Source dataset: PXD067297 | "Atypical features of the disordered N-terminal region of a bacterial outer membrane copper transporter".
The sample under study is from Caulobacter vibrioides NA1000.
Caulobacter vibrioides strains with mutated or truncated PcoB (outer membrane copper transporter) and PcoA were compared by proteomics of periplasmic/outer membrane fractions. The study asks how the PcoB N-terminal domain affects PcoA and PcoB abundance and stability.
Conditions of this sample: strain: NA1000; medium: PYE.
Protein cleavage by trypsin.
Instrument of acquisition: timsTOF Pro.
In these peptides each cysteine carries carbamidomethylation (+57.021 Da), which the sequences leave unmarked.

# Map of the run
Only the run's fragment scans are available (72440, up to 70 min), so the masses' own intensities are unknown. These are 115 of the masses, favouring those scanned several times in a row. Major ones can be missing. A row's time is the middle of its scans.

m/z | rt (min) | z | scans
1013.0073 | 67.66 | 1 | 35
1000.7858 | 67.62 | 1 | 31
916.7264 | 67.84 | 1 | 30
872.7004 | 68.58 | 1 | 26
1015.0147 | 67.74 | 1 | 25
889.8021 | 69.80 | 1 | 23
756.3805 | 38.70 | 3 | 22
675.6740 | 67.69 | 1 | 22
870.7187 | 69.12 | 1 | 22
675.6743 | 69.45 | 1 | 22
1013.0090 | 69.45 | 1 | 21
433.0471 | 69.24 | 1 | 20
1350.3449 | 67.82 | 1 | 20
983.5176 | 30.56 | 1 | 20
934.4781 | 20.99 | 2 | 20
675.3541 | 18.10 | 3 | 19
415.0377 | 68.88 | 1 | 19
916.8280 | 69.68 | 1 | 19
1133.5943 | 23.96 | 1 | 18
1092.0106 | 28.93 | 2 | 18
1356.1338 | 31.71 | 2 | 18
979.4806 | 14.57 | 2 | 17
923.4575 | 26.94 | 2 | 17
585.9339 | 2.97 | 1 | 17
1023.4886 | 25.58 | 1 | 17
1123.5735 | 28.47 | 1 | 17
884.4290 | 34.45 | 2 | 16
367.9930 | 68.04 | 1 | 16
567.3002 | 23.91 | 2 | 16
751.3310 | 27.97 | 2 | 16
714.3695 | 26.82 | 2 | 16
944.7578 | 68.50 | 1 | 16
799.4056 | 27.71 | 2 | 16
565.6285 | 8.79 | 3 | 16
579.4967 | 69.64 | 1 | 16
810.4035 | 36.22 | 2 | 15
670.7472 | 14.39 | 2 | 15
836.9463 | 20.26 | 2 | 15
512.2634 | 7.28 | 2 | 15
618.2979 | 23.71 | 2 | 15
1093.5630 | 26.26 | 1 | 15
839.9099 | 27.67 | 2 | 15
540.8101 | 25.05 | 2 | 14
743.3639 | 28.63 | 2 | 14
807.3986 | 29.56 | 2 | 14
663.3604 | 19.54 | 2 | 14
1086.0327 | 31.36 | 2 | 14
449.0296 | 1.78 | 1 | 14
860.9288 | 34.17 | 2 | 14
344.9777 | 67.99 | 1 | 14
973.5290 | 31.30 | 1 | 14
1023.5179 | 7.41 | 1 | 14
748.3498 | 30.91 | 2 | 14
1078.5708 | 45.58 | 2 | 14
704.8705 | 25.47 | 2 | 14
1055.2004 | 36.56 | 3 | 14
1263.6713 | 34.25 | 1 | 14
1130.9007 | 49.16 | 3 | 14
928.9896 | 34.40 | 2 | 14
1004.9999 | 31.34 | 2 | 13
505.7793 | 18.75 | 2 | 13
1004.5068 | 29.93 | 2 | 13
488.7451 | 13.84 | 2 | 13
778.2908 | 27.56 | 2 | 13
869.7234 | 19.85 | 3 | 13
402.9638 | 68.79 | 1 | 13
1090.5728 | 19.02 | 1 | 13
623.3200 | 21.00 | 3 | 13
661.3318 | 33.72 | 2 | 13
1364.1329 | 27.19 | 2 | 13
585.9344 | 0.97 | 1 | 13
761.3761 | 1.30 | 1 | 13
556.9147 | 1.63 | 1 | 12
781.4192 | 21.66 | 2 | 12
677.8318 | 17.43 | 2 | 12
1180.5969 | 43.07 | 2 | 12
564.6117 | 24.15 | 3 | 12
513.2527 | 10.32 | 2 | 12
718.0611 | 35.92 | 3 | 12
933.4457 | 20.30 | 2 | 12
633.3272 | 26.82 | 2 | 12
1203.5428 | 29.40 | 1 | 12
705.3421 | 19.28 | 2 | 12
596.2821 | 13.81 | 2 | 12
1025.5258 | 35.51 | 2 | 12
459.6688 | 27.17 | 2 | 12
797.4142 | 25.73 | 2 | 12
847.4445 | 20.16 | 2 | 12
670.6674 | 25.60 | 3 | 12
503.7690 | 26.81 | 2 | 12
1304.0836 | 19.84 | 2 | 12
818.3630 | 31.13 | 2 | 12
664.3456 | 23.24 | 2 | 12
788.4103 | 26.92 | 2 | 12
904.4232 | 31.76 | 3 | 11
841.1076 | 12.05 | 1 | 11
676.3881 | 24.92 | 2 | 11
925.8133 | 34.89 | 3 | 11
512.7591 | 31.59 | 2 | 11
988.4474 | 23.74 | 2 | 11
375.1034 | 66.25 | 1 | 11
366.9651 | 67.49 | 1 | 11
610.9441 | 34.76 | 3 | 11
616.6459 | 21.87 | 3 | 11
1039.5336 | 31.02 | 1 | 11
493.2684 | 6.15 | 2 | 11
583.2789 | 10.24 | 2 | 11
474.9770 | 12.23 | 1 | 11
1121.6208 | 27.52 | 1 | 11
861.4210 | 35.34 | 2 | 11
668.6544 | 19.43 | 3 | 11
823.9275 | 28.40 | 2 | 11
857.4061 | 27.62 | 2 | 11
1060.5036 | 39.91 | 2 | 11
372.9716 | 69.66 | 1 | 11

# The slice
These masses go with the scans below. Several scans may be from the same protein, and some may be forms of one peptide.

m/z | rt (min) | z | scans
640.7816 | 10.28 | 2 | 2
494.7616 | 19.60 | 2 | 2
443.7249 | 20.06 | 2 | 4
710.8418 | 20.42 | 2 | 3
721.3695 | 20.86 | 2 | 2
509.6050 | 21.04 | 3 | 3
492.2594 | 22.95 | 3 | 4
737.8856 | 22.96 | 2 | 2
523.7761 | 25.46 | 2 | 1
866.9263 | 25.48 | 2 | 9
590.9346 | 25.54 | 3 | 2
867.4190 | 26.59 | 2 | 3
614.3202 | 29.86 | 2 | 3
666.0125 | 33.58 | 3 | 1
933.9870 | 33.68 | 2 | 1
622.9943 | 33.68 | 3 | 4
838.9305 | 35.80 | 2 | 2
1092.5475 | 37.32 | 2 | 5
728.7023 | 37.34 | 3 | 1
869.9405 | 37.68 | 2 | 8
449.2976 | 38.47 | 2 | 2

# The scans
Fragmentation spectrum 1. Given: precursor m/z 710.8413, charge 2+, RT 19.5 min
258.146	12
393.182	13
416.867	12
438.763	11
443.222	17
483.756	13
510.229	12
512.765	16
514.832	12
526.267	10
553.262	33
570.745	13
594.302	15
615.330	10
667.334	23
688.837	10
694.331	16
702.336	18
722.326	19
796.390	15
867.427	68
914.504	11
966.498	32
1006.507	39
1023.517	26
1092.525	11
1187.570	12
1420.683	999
Assignments:
y4 553.262
y6 +SR 796.390
y7 +A 867.427
y8 +V 966.498
y8++ 483.756
y9 +G 1023.517
y11++ +FY 667.334
y2-NH3 258.146
y9-NH3 1006.507
b7-H2O 694.331
precursor-NH3++ 702.336
precursor 1420.683
Sequence: SFYGVASRDYQK (near certain, 99%)
Source protein: TonB-dependent receptor (CCNA_00028, A0A0H3C5S7)

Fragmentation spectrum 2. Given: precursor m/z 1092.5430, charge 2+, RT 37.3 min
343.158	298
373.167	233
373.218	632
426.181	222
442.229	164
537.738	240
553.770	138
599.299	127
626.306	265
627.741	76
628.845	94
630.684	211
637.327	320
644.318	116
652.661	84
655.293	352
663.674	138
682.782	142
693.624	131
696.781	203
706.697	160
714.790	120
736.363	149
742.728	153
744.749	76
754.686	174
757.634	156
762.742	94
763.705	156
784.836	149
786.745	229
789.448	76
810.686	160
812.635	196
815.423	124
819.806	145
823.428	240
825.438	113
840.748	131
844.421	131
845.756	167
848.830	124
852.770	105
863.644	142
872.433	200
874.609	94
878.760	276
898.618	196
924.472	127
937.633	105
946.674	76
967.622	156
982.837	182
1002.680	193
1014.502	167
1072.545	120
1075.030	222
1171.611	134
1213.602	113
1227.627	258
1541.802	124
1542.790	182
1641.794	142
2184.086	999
Assignments:
y3 +TPR 373.218
y5 +TY 637.327
y7 +SV 823.428
y8 +T 924.472
y11 +GVF 1227.627
y15 1641.794
y19++ 1014.502
b5 442.229
b7 +TT 644.318
b7-H2O 626.306
precursor 2184.086
Sequence: GVDVATTQANGVFTSVTYTPR (very likely, 90%)
Source protein: TonB-dependent receptor (CCNA_00028, A0A0H3C5S7)

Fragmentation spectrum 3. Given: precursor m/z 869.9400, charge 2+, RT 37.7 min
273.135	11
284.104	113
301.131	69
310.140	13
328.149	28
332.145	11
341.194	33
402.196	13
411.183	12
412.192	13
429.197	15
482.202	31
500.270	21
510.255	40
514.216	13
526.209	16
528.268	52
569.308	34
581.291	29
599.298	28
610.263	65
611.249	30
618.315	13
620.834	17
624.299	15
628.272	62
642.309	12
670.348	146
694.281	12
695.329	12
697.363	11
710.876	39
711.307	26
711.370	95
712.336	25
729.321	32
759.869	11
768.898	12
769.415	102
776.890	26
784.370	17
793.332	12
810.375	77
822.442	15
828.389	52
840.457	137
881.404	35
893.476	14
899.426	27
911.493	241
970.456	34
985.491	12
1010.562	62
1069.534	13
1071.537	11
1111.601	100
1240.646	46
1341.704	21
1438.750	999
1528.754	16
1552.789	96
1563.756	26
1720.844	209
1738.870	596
Assignments:
y3 +HGK 341.194
y5 +DL 569.308
y6 +T 670.348
y7 +V 769.415
y8 +A 840.457
y9 +A 911.493
y10 +V 1010.562
y11 +T 1111.601
y12 +E 1240.646
y12++ 620.834
y13 +T 1341.704
y14 +P 1438.750
y15 +N 1552.789
y15++ 776.890
b2 +WN 301.131
b5 +PTE 628.272
b6 +T 729.321
b7 +V 828.389
b8 +A 899.426
b9 +A 970.456
b10 +V 1069.534
y8-H2O 822.442
y9-H2O 893.476
y14-H2O++ 710.876
y14-NH3++ 711.370
b2-NH3 284.104
b4-NH3 482.202
b5-H2O 610.263
b5-NH3 611.249
b6-H2O 711.307
b7-H2O 810.375
b8-H2O 881.404
b14-NH3++ 759.869
a2 273.135
precursor 1738.870
int PTE-H2O 310.140
int PTE 328.149
int TET 332.145
int PTET 429.197
int PTETV 528.268
Sequence: WNPTETVAAVTDLHGK (near certain, 99%)
Source protein: TonB-dependent receptor (CCNA_00028, A0A0H3C5S7)

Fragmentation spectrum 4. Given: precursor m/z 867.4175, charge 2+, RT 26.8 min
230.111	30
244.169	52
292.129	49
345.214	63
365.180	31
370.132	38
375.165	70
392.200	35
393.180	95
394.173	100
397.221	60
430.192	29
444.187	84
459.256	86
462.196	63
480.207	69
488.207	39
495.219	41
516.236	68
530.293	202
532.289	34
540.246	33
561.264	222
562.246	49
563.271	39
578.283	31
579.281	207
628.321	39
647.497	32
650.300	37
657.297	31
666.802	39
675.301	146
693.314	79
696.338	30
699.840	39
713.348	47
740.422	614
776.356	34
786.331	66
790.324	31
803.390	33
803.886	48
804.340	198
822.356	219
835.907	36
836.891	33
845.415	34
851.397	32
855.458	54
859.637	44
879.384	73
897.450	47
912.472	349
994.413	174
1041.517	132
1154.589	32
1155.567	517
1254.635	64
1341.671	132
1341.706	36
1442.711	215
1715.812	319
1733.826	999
Assignments:
y2 +PK 244.169
y3 +T 345.214
y4 +N 459.256
y5 +A 530.293
y7 +PL 740.422
y8 +D 855.458
y9 +G 912.472
y10 +Q(deam) 1041.517
y11 +N 1155.567
y11++ 578.283
y12 +V 1254.635
y13 +S 1341.671
y14 +T 1442.711
y15++ +Y 803.390
b3 +GAY 292.129
b4 +T 393.180
b5 +S 480.207
b6 +V 579.281
b7 +N 693.314
b8 +Q(deam) 822.356
b9 +G 879.384
b10 +D 994.413
y14-NH3++ 713.348
b4-H2O 375.165
b5-H2O 462.196
b6-H2O 561.264
b7-H2O 675.301
b8-H2O 804.340
a4 365.180
precursor 1733.826
int SVNQ(deam) 430.192
y15++ isotope 803.886
Sequence: GAYTSVNQ(deam)GDPLANTPK (near certain, 99%)
Source protein: TonB-dependent receptor (CCNA_00028, A0A0H3C5S7)

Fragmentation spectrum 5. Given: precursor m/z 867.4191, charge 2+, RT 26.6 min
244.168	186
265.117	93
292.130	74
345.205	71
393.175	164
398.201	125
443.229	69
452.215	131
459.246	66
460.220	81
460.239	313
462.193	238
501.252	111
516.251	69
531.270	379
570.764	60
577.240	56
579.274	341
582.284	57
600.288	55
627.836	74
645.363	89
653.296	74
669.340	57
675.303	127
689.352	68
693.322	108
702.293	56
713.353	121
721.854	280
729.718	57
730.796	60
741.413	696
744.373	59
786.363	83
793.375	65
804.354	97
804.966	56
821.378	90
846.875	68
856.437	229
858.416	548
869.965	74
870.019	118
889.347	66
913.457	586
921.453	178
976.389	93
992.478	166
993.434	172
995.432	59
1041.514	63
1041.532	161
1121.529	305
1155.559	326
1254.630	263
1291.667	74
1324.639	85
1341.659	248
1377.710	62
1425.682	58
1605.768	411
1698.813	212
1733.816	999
Same precursor as scan 4 and at about the same time. A modification may sit on another residue here, which would move the fragments between the two sites. The peaks in common include scan 4's b4, b6, b7, y2, y10, y11, y12 and y13.
Assignments:
y2 +PK 244.168
y4 +N(deam)T 460.239
y5 +A 531.270
y7 +PL 741.413
y8 +D 856.437
y9 +G 913.457
y10 +Q 1041.514
y11 +N 1155.559
y12 +V 1254.630
y13 +S 1341.659
y14++ +T 721.854
y15 +Y 1605.768
b3 +GAY 292.130
b4 +T 393.175
b6 +SV 579.274
b7 +N 693.322
b8 +Q 821.378
b10 +GD 993.434
y13-NH3 1324.639
y14-NH3 1425.682
y14-NH3++ 713.353
b5-H2O 462.193
b7-H2O 675.303
b8-NH3 804.354
b10-NH3 976.389
a8 793.375
precursor-H2O++ 858.416
int YT 265.117
Sequence: GAYTSVNQGDPLAN(deam)TPK (near certain, 98%)
Source protein: TonB-dependent receptor (CCNA_00028, A0A0H3C5S7)

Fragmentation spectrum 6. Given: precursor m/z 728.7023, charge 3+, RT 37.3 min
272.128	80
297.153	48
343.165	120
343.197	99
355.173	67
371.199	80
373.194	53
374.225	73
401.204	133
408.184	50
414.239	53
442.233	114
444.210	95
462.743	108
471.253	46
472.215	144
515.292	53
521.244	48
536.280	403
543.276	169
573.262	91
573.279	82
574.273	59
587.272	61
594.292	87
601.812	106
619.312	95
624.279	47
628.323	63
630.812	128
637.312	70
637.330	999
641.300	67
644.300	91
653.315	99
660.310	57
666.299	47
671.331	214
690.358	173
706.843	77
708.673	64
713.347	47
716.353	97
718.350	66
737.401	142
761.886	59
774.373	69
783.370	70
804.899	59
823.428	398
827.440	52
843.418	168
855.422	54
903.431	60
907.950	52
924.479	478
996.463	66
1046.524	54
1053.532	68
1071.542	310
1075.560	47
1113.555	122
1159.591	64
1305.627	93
Same neutral mass as scan 2, at another charge and at about the same time. The peaks in common include that scan's b5, y5, y7 and y8.
Assignments:
y4 536.280
y5 +T 637.330
y7 +SV 823.428
y8 +T 924.479
y8++ 462.743
y9 +F 1071.542
y12++ +NGV 671.331
b3 +GVD 272.128
b4 +V 371.199
b5 +A 442.233
b6 +T 543.276
b9 +TQA 843.418
b12 +NGV 1113.555
y5-H2O 619.312
y9-H2O 1053.532
y14-H2O++ 761.886
b11-H2O 996.463
a4 343.197
Sequence: GVDVATTQANGVFTSVTYTPR (near certain, 99%)
Source protein: TonB-dependent receptor (CCNA_00028, A0A0H3C5S7)

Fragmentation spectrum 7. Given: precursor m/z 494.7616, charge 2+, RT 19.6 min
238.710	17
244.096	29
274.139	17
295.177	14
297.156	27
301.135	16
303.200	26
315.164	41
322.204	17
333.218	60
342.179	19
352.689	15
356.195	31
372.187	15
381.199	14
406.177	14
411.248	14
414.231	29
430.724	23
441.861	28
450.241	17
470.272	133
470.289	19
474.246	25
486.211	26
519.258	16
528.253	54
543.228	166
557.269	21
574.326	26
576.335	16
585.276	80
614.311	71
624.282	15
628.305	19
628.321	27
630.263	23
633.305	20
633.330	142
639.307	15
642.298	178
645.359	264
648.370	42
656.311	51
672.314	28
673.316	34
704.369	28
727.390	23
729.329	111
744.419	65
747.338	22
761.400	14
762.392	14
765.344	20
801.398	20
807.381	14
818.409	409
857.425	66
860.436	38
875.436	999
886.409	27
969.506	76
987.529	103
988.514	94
Assignments:
y3 +VSK 333.218
y4 +H 470.272
y5 +Y 633.330
y6 +A 704.369
y6++ 352.689
y7 +G 761.400
y7++ 381.199
y8 +G 818.409
y9 +G 875.436
b5 356.195
b6 +Y 519.258
b7 +H 656.311
y8-NH3 801.398
y9-H2O 857.425
a7 628.321
precursor 988.514
Sequence: LGGGAYHVSK (near certain, 99%)
Source protein: TonB-dependent receptor (CCNA_00028, A0A0H3C5S7)

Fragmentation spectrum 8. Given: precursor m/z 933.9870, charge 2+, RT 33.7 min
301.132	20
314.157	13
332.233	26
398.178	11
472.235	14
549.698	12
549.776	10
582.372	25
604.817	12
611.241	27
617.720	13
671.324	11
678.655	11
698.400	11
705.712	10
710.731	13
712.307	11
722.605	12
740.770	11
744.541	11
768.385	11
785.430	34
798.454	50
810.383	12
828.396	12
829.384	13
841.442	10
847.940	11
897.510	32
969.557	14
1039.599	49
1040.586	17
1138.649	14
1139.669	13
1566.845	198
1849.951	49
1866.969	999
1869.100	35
Compared with scan 3, the neutral mass is about 128.09 Da heavier. Shared peaks include scan 3's b2 and b7. Shifted by that mass: scan 3's y6 to 798.454 (y7 here), y7 to 897.510 (y8 here), y9 to 1039.599 (y10 here), y10 to 1138.649 (y11 here), y14 to 1566.845 (y15 here).
Assignments:
y3 +GKK 332.233
y5 +LH 582.372
y7 +TD 798.454
y8 +V 897.510
y10 +AA 1039.599
y11 +V 1138.649
y15 1566.845
b2 +WN 301.132
b3 +P 398.178
b7 828.396
b14++ 768.385
b5-NH3 611.241
b6-NH3 712.307
b7-H2O 810.383
Sequence: WNPTETVAAVTDLHGKK (near certain, 99%)
Source protein: TonB-dependent receptor (CCNA_00028, A0A0H3C5S7)

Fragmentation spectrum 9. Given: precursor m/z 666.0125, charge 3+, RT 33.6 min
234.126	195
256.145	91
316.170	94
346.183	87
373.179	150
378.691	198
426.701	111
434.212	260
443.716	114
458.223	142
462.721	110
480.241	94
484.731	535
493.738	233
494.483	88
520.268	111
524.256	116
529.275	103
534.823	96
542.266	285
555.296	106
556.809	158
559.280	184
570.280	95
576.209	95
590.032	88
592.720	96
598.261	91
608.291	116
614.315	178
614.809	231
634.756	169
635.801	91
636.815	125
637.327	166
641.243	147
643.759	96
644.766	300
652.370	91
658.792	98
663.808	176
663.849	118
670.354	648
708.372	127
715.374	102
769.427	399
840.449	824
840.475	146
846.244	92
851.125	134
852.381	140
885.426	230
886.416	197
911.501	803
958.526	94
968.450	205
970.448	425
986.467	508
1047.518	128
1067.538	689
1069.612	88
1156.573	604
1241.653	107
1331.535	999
Relative to scan 3, this peptide measures about 257.15 Da heavier. The peaks in common include scan 3's y6, y7, y8 and y9. Shifted by that mass: scan 3's b5 to 885.426 (b7 here), b6 to 986.467 (b8 here), b8 to 1156.573 (b10 here).
Assignments:
y6 670.354
y7 +V 769.427
y8 +A 840.449
y9 +A 911.501
b6++ 378.691
b7 +E 885.426
b8 +T 986.467
b8++ 493.738
b10 +VA 1156.573
b11++ +A 614.315
b12++ +V 663.849
b5-H2O 637.327
b7-H2O++ 434.212
b8-H2O 968.450
b8-H2O++ 484.731
b9-H2O 1067.538
b10-NH3++ 570.280
Sequence: TRWNPTETVAAVTDLHGK (very likely, 90%)
Source protein: TonB-dependent receptor (CCNA_00028, A0A0H3C5S7)

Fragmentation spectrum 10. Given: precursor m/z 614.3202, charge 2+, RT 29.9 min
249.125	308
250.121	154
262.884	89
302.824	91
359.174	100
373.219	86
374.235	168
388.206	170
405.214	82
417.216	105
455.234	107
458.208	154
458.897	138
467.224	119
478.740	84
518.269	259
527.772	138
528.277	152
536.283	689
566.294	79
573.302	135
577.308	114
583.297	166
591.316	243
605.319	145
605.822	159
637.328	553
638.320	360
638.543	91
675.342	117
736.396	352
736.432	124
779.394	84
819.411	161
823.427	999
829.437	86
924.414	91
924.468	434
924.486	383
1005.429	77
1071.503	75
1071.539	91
Compared with scan 2, the neutral mass is about 956.45 Da lighter. Shared peaks include scan 2's y3, y5, y7 and y8.
Assignments:
y3 +TPR 373.219
y4 +Y 536.283
y5 +T 637.328
y6 +V 736.396
y7 +S 823.427
y8 +T 924.486
y9 +F 1071.539
b4 405.214
b6 +SV 591.316
y4-H2O 518.269
y9-NH3++ 527.772
y10-NH3++ 577.308
b6-H2O 573.302
precursor-H2O++ 605.319
y9-NH3++ isotope 528.277
precursor-H2O++ isotope 605.822
Sequence: GVFTSVTYTPR (near certain, 99%)
Source protein: TonB-dependent receptor (CCNA_00028, A0A0H3C5S7)

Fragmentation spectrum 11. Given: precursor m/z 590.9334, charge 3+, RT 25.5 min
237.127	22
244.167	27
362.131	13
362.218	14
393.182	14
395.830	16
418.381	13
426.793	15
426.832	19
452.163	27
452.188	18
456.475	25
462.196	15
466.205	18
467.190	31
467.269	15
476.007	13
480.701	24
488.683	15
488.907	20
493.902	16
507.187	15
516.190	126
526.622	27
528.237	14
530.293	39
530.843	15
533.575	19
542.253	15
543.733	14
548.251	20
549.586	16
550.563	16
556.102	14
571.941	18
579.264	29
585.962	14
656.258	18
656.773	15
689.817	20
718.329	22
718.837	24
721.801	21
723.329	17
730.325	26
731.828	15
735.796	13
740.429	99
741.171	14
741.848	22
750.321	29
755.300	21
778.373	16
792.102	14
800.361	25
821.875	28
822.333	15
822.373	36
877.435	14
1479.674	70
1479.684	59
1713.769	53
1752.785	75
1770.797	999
Assignments:
y2 +PK 244.167
y5 +ANT 530.293
y7 +PL 740.429
y13++ 689.817
y14 +T 1479.674
y15++ +Y 821.875
y15+++ 548.251
y16 +A 1713.769
y14-NH3++ 731.828
b5-H2O 462.196
precursor 1770.797
y15++ isotope 822.373
Sequence: GAYTSVNQGDPLANTPK + a calcium ion in place of two protons (+37.947 Da) (site open) (toss-up, 40%) / something unlisted (toss-up, 60%)
Source protein: TonB-dependent receptor (CCNA_00028, A0A0H3C5S7), if the peptide is right

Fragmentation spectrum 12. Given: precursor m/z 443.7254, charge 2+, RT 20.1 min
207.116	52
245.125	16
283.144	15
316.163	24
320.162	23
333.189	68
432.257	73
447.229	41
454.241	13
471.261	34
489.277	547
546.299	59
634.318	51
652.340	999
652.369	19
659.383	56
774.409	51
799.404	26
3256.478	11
Relative to scan 1, the neutral mass is about 534.23 Da lighter. Shifted by that mass: scan 1's y7 to 333.189 (y3 here), y8 to 432.257 (y4 here), y9 to 489.277 (y5 here).
Assignments:
y3 +ASR 333.189
y4 +V 432.257
y5 +G 489.277
y6 +Y 652.340
y7 +F 799.404
y2-NH3 245.125
y3-NH3 316.163
y5-H2O 471.261
y6-H2O 634.318
a2 207.116
int YGV 320.162
Sequence: SFYGVASR (near certain, 99%)
Source protein: TonB-dependent receptor (CCNA_00028, A0A0H3C5S7)
Apparently also in the isolation window: IDIVGNTR (2+), giving y4 447.229, y5 546.299, y6 659.383, y7 774.409

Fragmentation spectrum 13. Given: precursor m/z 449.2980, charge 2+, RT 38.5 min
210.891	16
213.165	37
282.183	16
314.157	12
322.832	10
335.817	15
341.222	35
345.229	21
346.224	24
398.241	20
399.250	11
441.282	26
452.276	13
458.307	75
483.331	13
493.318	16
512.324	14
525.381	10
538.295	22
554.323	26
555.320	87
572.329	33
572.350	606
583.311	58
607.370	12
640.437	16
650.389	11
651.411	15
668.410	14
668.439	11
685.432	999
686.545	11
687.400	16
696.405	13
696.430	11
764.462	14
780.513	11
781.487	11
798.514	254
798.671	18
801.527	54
Assignments:
y3 +GLR 345.229
y4 +L 458.307
y5 +N 572.350
y6 +L 685.432
y7 +L 798.514
y4-NH3 441.282
y5-NH3 555.320
y6-NH3 668.410
y7-NH3 781.487
int LNLG 398.241
Sequence: VLLNLGLR (near certain, 99%)
Source protein: TonB-dependent receptor (CCNA_00028, A0A0H3C5S7)

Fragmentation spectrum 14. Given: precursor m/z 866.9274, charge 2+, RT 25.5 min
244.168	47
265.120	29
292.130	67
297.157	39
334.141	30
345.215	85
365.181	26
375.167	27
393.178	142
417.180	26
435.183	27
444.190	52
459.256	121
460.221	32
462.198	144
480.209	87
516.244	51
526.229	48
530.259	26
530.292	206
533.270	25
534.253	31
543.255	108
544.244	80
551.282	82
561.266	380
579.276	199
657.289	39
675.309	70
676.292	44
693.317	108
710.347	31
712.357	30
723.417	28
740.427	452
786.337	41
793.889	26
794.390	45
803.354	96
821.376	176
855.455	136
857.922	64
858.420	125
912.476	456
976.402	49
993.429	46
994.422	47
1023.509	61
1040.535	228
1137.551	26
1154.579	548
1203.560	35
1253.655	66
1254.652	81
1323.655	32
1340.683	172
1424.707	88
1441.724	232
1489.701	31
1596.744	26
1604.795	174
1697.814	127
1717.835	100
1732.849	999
Relative to scan 4, the neutral mass is about 0.98 Da lighter. Shared peaks include scan 4's b7, y2, y3, y4, y5, y7, y8 and y9. Moved by the same mass: scan 4's b8 to 821.376, b10 to 993.429, y10 to 1040.535, y11 to 1154.579, y12 to 1253.655.
Assignments:
y2 +PK 244.168
y3 +T 345.215
y4 +N 459.256
y5 +A 530.292
y7 +PL 740.427
y8 +D 855.455
y9 +G 912.476
y10 +Q 1040.535
y11 +N 1154.579
y12 +V 1253.655
y13 +S 1340.683
y14 +T 1441.724
y15 +Y 1604.795
b3 +GAY 292.130
b4 +T 393.178
b5 +S 480.209
b6 +V 579.276
b7 +N 693.317
b8 +Q 821.376
b10 +GD 993.429
b12 +PL 1203.560
b15 +ANT 1489.701
y10-NH3 1023.509
y11-NH3 1137.551
y13-NH3 1323.655
y14-NH3 1424.707
y14-H2O++ 712.357
y15-H2O++ 793.889
y15-NH3++ 794.390
b4-H2O 375.167
b5-H2O 462.198
b6-H2O 561.266
b7-H2O 675.309
b7-NH3 676.292
b10-NH3 976.402
a4 365.181
a6 551.282
precursor-H2O++ 857.922
precursor-NH3++ 858.420
precursor 1732.849
int YT 265.120
y12 isotope 1254.652
Sequence: GAYTSVNQGDPLANTPK (near certain, 99%)
Source protein: TonB-dependent receptor (CCNA_00028, A0A0H3C5S7)

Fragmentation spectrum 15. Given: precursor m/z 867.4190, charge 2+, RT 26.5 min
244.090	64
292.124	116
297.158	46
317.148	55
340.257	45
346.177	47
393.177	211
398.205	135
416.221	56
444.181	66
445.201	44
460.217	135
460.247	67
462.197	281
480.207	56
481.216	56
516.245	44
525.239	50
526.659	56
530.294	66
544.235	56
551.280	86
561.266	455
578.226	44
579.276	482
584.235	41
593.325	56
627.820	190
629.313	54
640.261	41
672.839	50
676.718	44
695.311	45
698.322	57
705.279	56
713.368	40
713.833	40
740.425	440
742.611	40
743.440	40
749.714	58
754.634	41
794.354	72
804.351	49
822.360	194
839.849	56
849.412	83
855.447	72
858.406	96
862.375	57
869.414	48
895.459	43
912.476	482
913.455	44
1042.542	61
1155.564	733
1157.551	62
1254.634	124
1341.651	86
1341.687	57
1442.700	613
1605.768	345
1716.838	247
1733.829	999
The same precursor as scan 5 and at about the same time. A modification may sit on another residue here, which would move the fragments between the two sites. The peaks in common include that scan's b3, b4, b6, y11, y12, y13 and y15.
Assignments:
y5 530.294
y7 +PL 740.425
y8 +D 855.447
y9 +G 912.476
y11 +NQ(deam) 1155.564
y12 +V 1254.634
y12++ 627.820
y13 +S 1341.651
y14 +T 1442.700
y15 +Y 1605.768
b3 +GAY 292.124
b4 +T 393.177
b5 +S 480.207
b6 +V 579.276
b8 +NQ(deam) 822.360
y9-NH3 895.459
b5-H2O 462.197
b6-H2O 561.266
b8-H2O 804.351
a6 551.280
precursor-H2O++ 858.406
precursor 1733.829
int NQ(deam) 244.090
Sequence: GAYTSVNQ(deam)GDPLANTPK (toss-up, 60%) / GAYTSVN(deam)QGDPLANTPK (toss-up, 40%)
Too few site-determining ions to place the modification firmly.
Source protein: TonB-dependent receptor (CCNA_00028, A0A0H3C5S7)

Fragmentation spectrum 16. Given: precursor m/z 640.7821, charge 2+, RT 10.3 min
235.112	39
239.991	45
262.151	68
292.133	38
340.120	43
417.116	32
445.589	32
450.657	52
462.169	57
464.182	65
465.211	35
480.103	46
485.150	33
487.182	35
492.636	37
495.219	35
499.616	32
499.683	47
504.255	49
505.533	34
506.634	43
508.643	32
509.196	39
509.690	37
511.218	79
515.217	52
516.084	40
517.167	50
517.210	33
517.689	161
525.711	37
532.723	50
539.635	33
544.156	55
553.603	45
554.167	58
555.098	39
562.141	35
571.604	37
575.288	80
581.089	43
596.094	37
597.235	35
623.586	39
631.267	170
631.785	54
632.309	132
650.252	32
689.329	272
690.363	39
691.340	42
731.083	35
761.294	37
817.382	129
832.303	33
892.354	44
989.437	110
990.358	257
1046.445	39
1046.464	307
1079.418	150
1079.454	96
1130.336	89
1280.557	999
Assignments:
y2 +SR 262.151
y6 504.255
y7 +A 575.288
y8 +G 632.309
y9 +G 689.329
y10 +Q 817.382
y12 +GN(deam) 989.437
y12++ 495.219
y13 +G 1046.464
b2 +SF 235.112
b3 +G 292.133
b5 +GN(deam) 464.182
y13-NH3++ 515.217
precursor-H2O++ 631.785
precursor 1280.557
Sequence: SFGGN(deam)QGGAGGGASR (near certain, 98%)
Source protein: TonB-dependent receptor (CCNA_00028, A0A0H3C5S7)

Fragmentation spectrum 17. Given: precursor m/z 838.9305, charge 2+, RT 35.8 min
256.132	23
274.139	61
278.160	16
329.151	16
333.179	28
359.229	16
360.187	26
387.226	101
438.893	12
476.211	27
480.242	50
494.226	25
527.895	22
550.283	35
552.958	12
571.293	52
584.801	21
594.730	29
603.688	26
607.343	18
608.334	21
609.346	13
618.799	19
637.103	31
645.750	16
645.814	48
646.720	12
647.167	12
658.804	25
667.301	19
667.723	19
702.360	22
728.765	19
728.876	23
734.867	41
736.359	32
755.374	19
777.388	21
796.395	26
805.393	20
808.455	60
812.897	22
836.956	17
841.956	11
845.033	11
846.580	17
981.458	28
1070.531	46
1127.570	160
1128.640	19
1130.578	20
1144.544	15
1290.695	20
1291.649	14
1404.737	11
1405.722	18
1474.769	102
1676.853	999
Assignments:
y3 +GEK 333.179
y4 +F 480.242
y5 +K 608.334
y7 +TV 808.455
y9 +FD 1070.531
y10 +G 1127.570
y11++ +Y 645.814
y12++ +L 702.360
y13 +A 1474.769
b3 +TTA 274.139
b4 +L 387.226
b5 +Y 550.283
y13-H2O++ 728.876
b3-H2O 256.132
b7-H2O 736.359
a4 359.229
precursor 1676.853
Sequence: TTALYGFDTVKFGEK (near certain, 99%)
Source protein: TonB-dependent receptor (CCNA_00028, A0A0H3C5S7)

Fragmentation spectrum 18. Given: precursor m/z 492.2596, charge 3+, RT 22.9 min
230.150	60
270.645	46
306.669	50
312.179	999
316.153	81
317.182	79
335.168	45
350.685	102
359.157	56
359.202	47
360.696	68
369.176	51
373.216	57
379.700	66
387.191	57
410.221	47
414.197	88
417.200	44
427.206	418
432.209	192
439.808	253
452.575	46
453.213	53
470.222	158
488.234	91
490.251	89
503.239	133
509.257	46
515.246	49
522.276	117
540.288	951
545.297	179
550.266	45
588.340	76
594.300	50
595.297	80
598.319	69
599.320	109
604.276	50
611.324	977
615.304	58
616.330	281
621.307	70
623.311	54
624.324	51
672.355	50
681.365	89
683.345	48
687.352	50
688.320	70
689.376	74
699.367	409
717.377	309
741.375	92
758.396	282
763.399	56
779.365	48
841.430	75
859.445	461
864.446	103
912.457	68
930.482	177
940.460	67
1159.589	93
Assignments:
y2 +HR 312.179
y3 +D 427.206
y4 +I 540.288
y4++ 270.645
y5 +A 611.324
y6 +F 758.396
y6++ 379.700
y7 +T 859.445
y8 +A 930.482
y11++ +SDI 623.311
y12++ +K 687.352
b2 +TK 230.150
b3 +S 317.182
b4 +D 432.209
b5 +I 545.297
b6 +A 616.330
b7 +T 717.377
b8 +F 864.446
y4-H2O 522.276
y5-NH3 594.300
y6-NH3 741.375
y7-H2O 841.430
y8-H2O 912.457
b4-H2O 414.197
b6-H2O 598.319
b7-H2O 699.367
b7-NH3++ 350.685
Sequence: TKSDIATFAIDHR (near certain, 99%)
Source protein: TonB-dependent receptor (CCNA_00028, A0A0H3C5S7)

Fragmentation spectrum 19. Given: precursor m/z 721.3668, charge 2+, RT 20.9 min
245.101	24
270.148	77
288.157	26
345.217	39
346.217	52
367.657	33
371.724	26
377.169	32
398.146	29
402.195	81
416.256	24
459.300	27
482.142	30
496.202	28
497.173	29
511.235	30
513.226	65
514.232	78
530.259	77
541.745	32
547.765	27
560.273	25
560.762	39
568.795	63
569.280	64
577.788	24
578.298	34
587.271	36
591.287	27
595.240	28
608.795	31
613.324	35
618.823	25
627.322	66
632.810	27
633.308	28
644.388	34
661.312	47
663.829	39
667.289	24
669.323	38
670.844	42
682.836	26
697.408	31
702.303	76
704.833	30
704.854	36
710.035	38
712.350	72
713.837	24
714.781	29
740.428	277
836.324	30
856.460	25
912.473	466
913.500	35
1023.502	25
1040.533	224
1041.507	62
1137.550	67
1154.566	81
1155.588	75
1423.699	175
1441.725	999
Compared with scan 14, the neutral mass is about 291.12 Da lighter. Recurring here: that scan's y3, y7, y9, y10 and y11. Shifted by that mass: that scan's b6 to 288.157 (b3 here), b7 to 402.195 (b4 here), b8 to 530.259 (b5 here), b10 to 702.303 (b7 here).
Assignments:
y3 +TPK 345.217
y7 740.428
y9 +GD 912.473
y10 +Q 1040.533
y11 +N 1154.566
y11++ 577.788
y12++ +V 627.322
y13++ +S 670.844
b3 +TSV 288.157
b4 +N 402.195
b5 +Q 530.259
b6 +G 587.271
b7 +D 702.303
y10-NH3 1023.502
y11-NH3 1137.550
y11-H2O++ 568.795
y11-NH3++ 569.280
y12-NH3++ 618.823
b3-H2O 270.148
b5-NH3 513.226
precursor-H2O++ 712.350
precursor 1441.725
Sequence: TSVNQGDPLANTPK (near certain, 99%)
Source protein: TonB-dependent receptor (CCNA_00028, A0A0H3C5S7)

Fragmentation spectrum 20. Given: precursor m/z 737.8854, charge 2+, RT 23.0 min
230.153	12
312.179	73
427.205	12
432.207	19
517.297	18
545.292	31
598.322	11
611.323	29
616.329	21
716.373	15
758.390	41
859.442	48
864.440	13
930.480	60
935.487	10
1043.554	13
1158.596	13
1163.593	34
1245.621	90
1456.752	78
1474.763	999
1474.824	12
The same neutral mass as scan 18, in a different charge state and at about the same time. Shared peaks include that scan's b6, b8, y2, y3, y5, y6, y7 and y8.
Assignments:
y2 +HR 312.179
y3 +D 427.205
y5 +AI 611.323
y6 +F 758.390
y7 +T 859.442
y8 +A 930.480
y9 +I 1043.554
y10 +D 1158.596
y11 +S 1245.621
b2 +TK 230.153
b4 +SD 432.207
b5 +I 545.292
b6 +A 616.329
b8 +TF 864.440
b9 +A 935.487
b11 +ID 1163.593
b6-H2O 598.322
a5 517.297
precursor 1474.763
Sequence: TKSDIATFAIDHR (near certain, 99%)
Source protein: TonB-dependent receptor (CCNA_00028, A0A0H3C5S7)

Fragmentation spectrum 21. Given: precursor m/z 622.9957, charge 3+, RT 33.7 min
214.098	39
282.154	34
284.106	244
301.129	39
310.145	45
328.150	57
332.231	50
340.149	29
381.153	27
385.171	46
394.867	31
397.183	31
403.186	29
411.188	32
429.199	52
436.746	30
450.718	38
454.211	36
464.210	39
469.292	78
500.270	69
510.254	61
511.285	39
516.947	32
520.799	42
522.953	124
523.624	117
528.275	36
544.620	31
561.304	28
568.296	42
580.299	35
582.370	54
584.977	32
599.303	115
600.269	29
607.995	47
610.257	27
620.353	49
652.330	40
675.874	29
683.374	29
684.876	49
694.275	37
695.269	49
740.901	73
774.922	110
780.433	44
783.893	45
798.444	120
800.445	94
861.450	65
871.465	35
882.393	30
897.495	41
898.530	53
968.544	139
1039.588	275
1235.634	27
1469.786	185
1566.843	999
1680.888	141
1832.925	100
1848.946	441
The same neutral mass as scan 8, in a different charge state and at about the same time. Recurring here: scan 8's b2, y3, y5, y7, y10 and y15.
Assignments:
y3 +GKK 332.231
y4 +H 469.292
y5 +L 582.370
y7 +TD 798.444
y9 +AV 968.544
y10 +A 1039.588
y12++ +TV 620.353
y13++ +E 684.876
y14 +T 1469.786
y15 +P 1566.843
y15+++ 522.953
y16 +N 1680.888
b2 +WN 301.129
y7-H2O 780.433
y13-H2O++ 675.874
y15-H2O++ 774.922
b2-NH3 284.106
b3-NH3 381.153
b5-H2O 610.257
b8-NH3 882.393
int PTE 328.150
int PTET 429.199
int PTETVA 599.303
Sequence: WNPTETVAAVTDLHGKK (near certain, 99%)
Source protein: TonB-dependent receptor (CCNA_00028, A0A0H3C5S7)

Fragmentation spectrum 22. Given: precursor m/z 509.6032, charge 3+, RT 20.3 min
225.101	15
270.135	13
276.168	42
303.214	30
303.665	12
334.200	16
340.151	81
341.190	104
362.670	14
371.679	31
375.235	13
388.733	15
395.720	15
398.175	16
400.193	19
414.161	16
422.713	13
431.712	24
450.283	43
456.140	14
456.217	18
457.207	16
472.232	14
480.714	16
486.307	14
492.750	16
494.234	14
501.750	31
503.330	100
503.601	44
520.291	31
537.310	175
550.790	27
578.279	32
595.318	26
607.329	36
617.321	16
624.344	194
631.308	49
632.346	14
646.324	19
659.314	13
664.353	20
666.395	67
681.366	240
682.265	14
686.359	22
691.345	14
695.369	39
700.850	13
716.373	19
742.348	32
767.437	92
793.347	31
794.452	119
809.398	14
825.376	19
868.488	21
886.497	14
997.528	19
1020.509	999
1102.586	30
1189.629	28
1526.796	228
Assignments:
y2 +TR 276.168
y3 +V 375.235
y4 +K 503.330
y5 +Y 666.395
y6 +T 767.437
y7 +T 868.488
y9 +SF 1102.586
y10 +S 1189.629
y10++ 595.318
y12++ +SI 695.369
b2 +HS 225.101
b6 659.314
y4-NH3 486.307
y8-H2O 997.528
y12-H2O++ 686.359
b5-H2O 494.234
b7-H2O 742.348
b7-H2O++ 371.679
b11-H2O++ 617.321
precursor-H2O+++ 503.601
precursor 1526.796
Sequence: HSISSFTTYKVTR (near certain, 99%)
Source protein: TonB-dependent receptor (CCNA_00028, A0A0H3C5S7)

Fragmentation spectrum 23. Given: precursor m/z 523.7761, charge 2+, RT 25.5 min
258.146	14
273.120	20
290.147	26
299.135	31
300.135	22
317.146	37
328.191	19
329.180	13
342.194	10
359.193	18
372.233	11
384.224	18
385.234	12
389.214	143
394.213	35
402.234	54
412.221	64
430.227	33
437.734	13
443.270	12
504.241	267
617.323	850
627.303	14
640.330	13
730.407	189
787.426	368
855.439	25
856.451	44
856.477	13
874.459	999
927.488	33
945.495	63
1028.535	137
Assignments:
y2 +DR 290.147
y3 +V 389.214
y4 +D 504.241
y5 +L 617.323
y6 +I 730.407
y7 +G 787.426
y7++ 394.213
y8 +S 874.459
y8++ 437.734
y9 +A 945.495
b4 317.146
b5 +I 430.227
y2-NH3 273.120
y8-H2O 856.451
y9-H2O 927.488
b4-H2O 299.135
b5-H2O 412.221
b7-H2O 640.330
a5 402.234
int SGI 258.146
int ASGI 329.180
Sequence: TASGILDVDR (near certain, 99%)
Source protein: TonB-dependent receptor (CCNA_00028, A0A0H3C5S7)

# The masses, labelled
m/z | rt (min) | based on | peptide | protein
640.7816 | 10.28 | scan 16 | SFGGN(deam)QGGAGGGASR | TonB-dependent receptor (A0A0H3C5S7)
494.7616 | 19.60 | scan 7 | LGGGAYHVSK | TonB-dependent receptor (A0A0H3C5S7)
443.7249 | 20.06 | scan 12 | SFYGVASR | TonB-dependent receptor (A0A0H3C5S7)
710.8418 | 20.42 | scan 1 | SFYGVASRDYQK | TonB-dependent receptor (A0A0H3C5S7)
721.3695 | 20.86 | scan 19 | TSVNQGDPLANTPK | TonB-dependent receptor (A0A0H3C5S7)
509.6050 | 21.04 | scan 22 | HSISSFTTYKVTR | TonB-dependent receptor (A0A0H3C5S7)
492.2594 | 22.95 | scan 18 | TKSDIATFAIDHR | TonB-dependent receptor (A0A0H3C5S7)
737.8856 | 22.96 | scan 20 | TKSDIATFAIDHR | TonB-dependent receptor (A0A0H3C5S7)
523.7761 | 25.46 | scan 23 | TASGILDVDR | TonB-dependent receptor (A0A0H3C5S7)
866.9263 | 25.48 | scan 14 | GAYTSVNQGDPLANTPK | TonB-dependent receptor (A0A0H3C5S7)
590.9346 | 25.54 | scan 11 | GAYTSVNQGDPLANTPK with a calcium ion in place of two protons (+37.947 Da) (unlocalised) (only a guess) | TonB-dependent receptor (A0A0H3C5S7), if the peptide is right
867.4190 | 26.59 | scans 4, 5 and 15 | GAYTSVNQ(deam)GDPLANTPK | TonB-dependent receptor (A0A0H3C5S7)
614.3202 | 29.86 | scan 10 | GVFTSVTYTPR | TonB-dependent receptor (A0A0H3C5S7)
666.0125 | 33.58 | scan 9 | TRWNPTETVAAVTDLHGK | TonB-dependent receptor (A0A0H3C5S7)
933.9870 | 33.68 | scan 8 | WNPTETVAAVTDLHGKK | TonB-dependent receptor (A0A0H3C5S7)
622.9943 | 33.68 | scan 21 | WNPTETVAAVTDLHGKK | TonB-dependent receptor (A0A0H3C5S7)
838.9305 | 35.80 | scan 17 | TTALYGFDTVKFGEK | TonB-dependent receptor (A0A0H3C5S7)
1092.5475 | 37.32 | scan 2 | GVDVATTQANGVFTSVTYTPR | TonB-dependent receptor (A0A0H3C5S7)
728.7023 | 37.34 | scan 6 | GVDVATTQANGVFTSVTYTPR | TonB-dependent receptor (A0A0H3C5S7)
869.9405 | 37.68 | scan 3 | WNPTETVAAVTDLHGK | TonB-dependent receptor (A0A0H3C5S7)
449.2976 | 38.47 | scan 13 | VLLNLGLR | TonB-dependent receptor (A0A0H3C5S7)

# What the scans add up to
- Scans 1, 2, 3, 4, 5, 6, 7, 8, 9, 10, 12, 13, 14, 15, 16, 17, 18, 19, 20, 21, 22 and 23: 16 peptides of TonB-dependent receptor (CCNA_00028, A0A0H3C5S7). These scans cover residues 284-293, 295-319, 365-383, 465-487, 495-515, 655-684 and 688-712 of its 773 residues. Scan 11 may belong here too.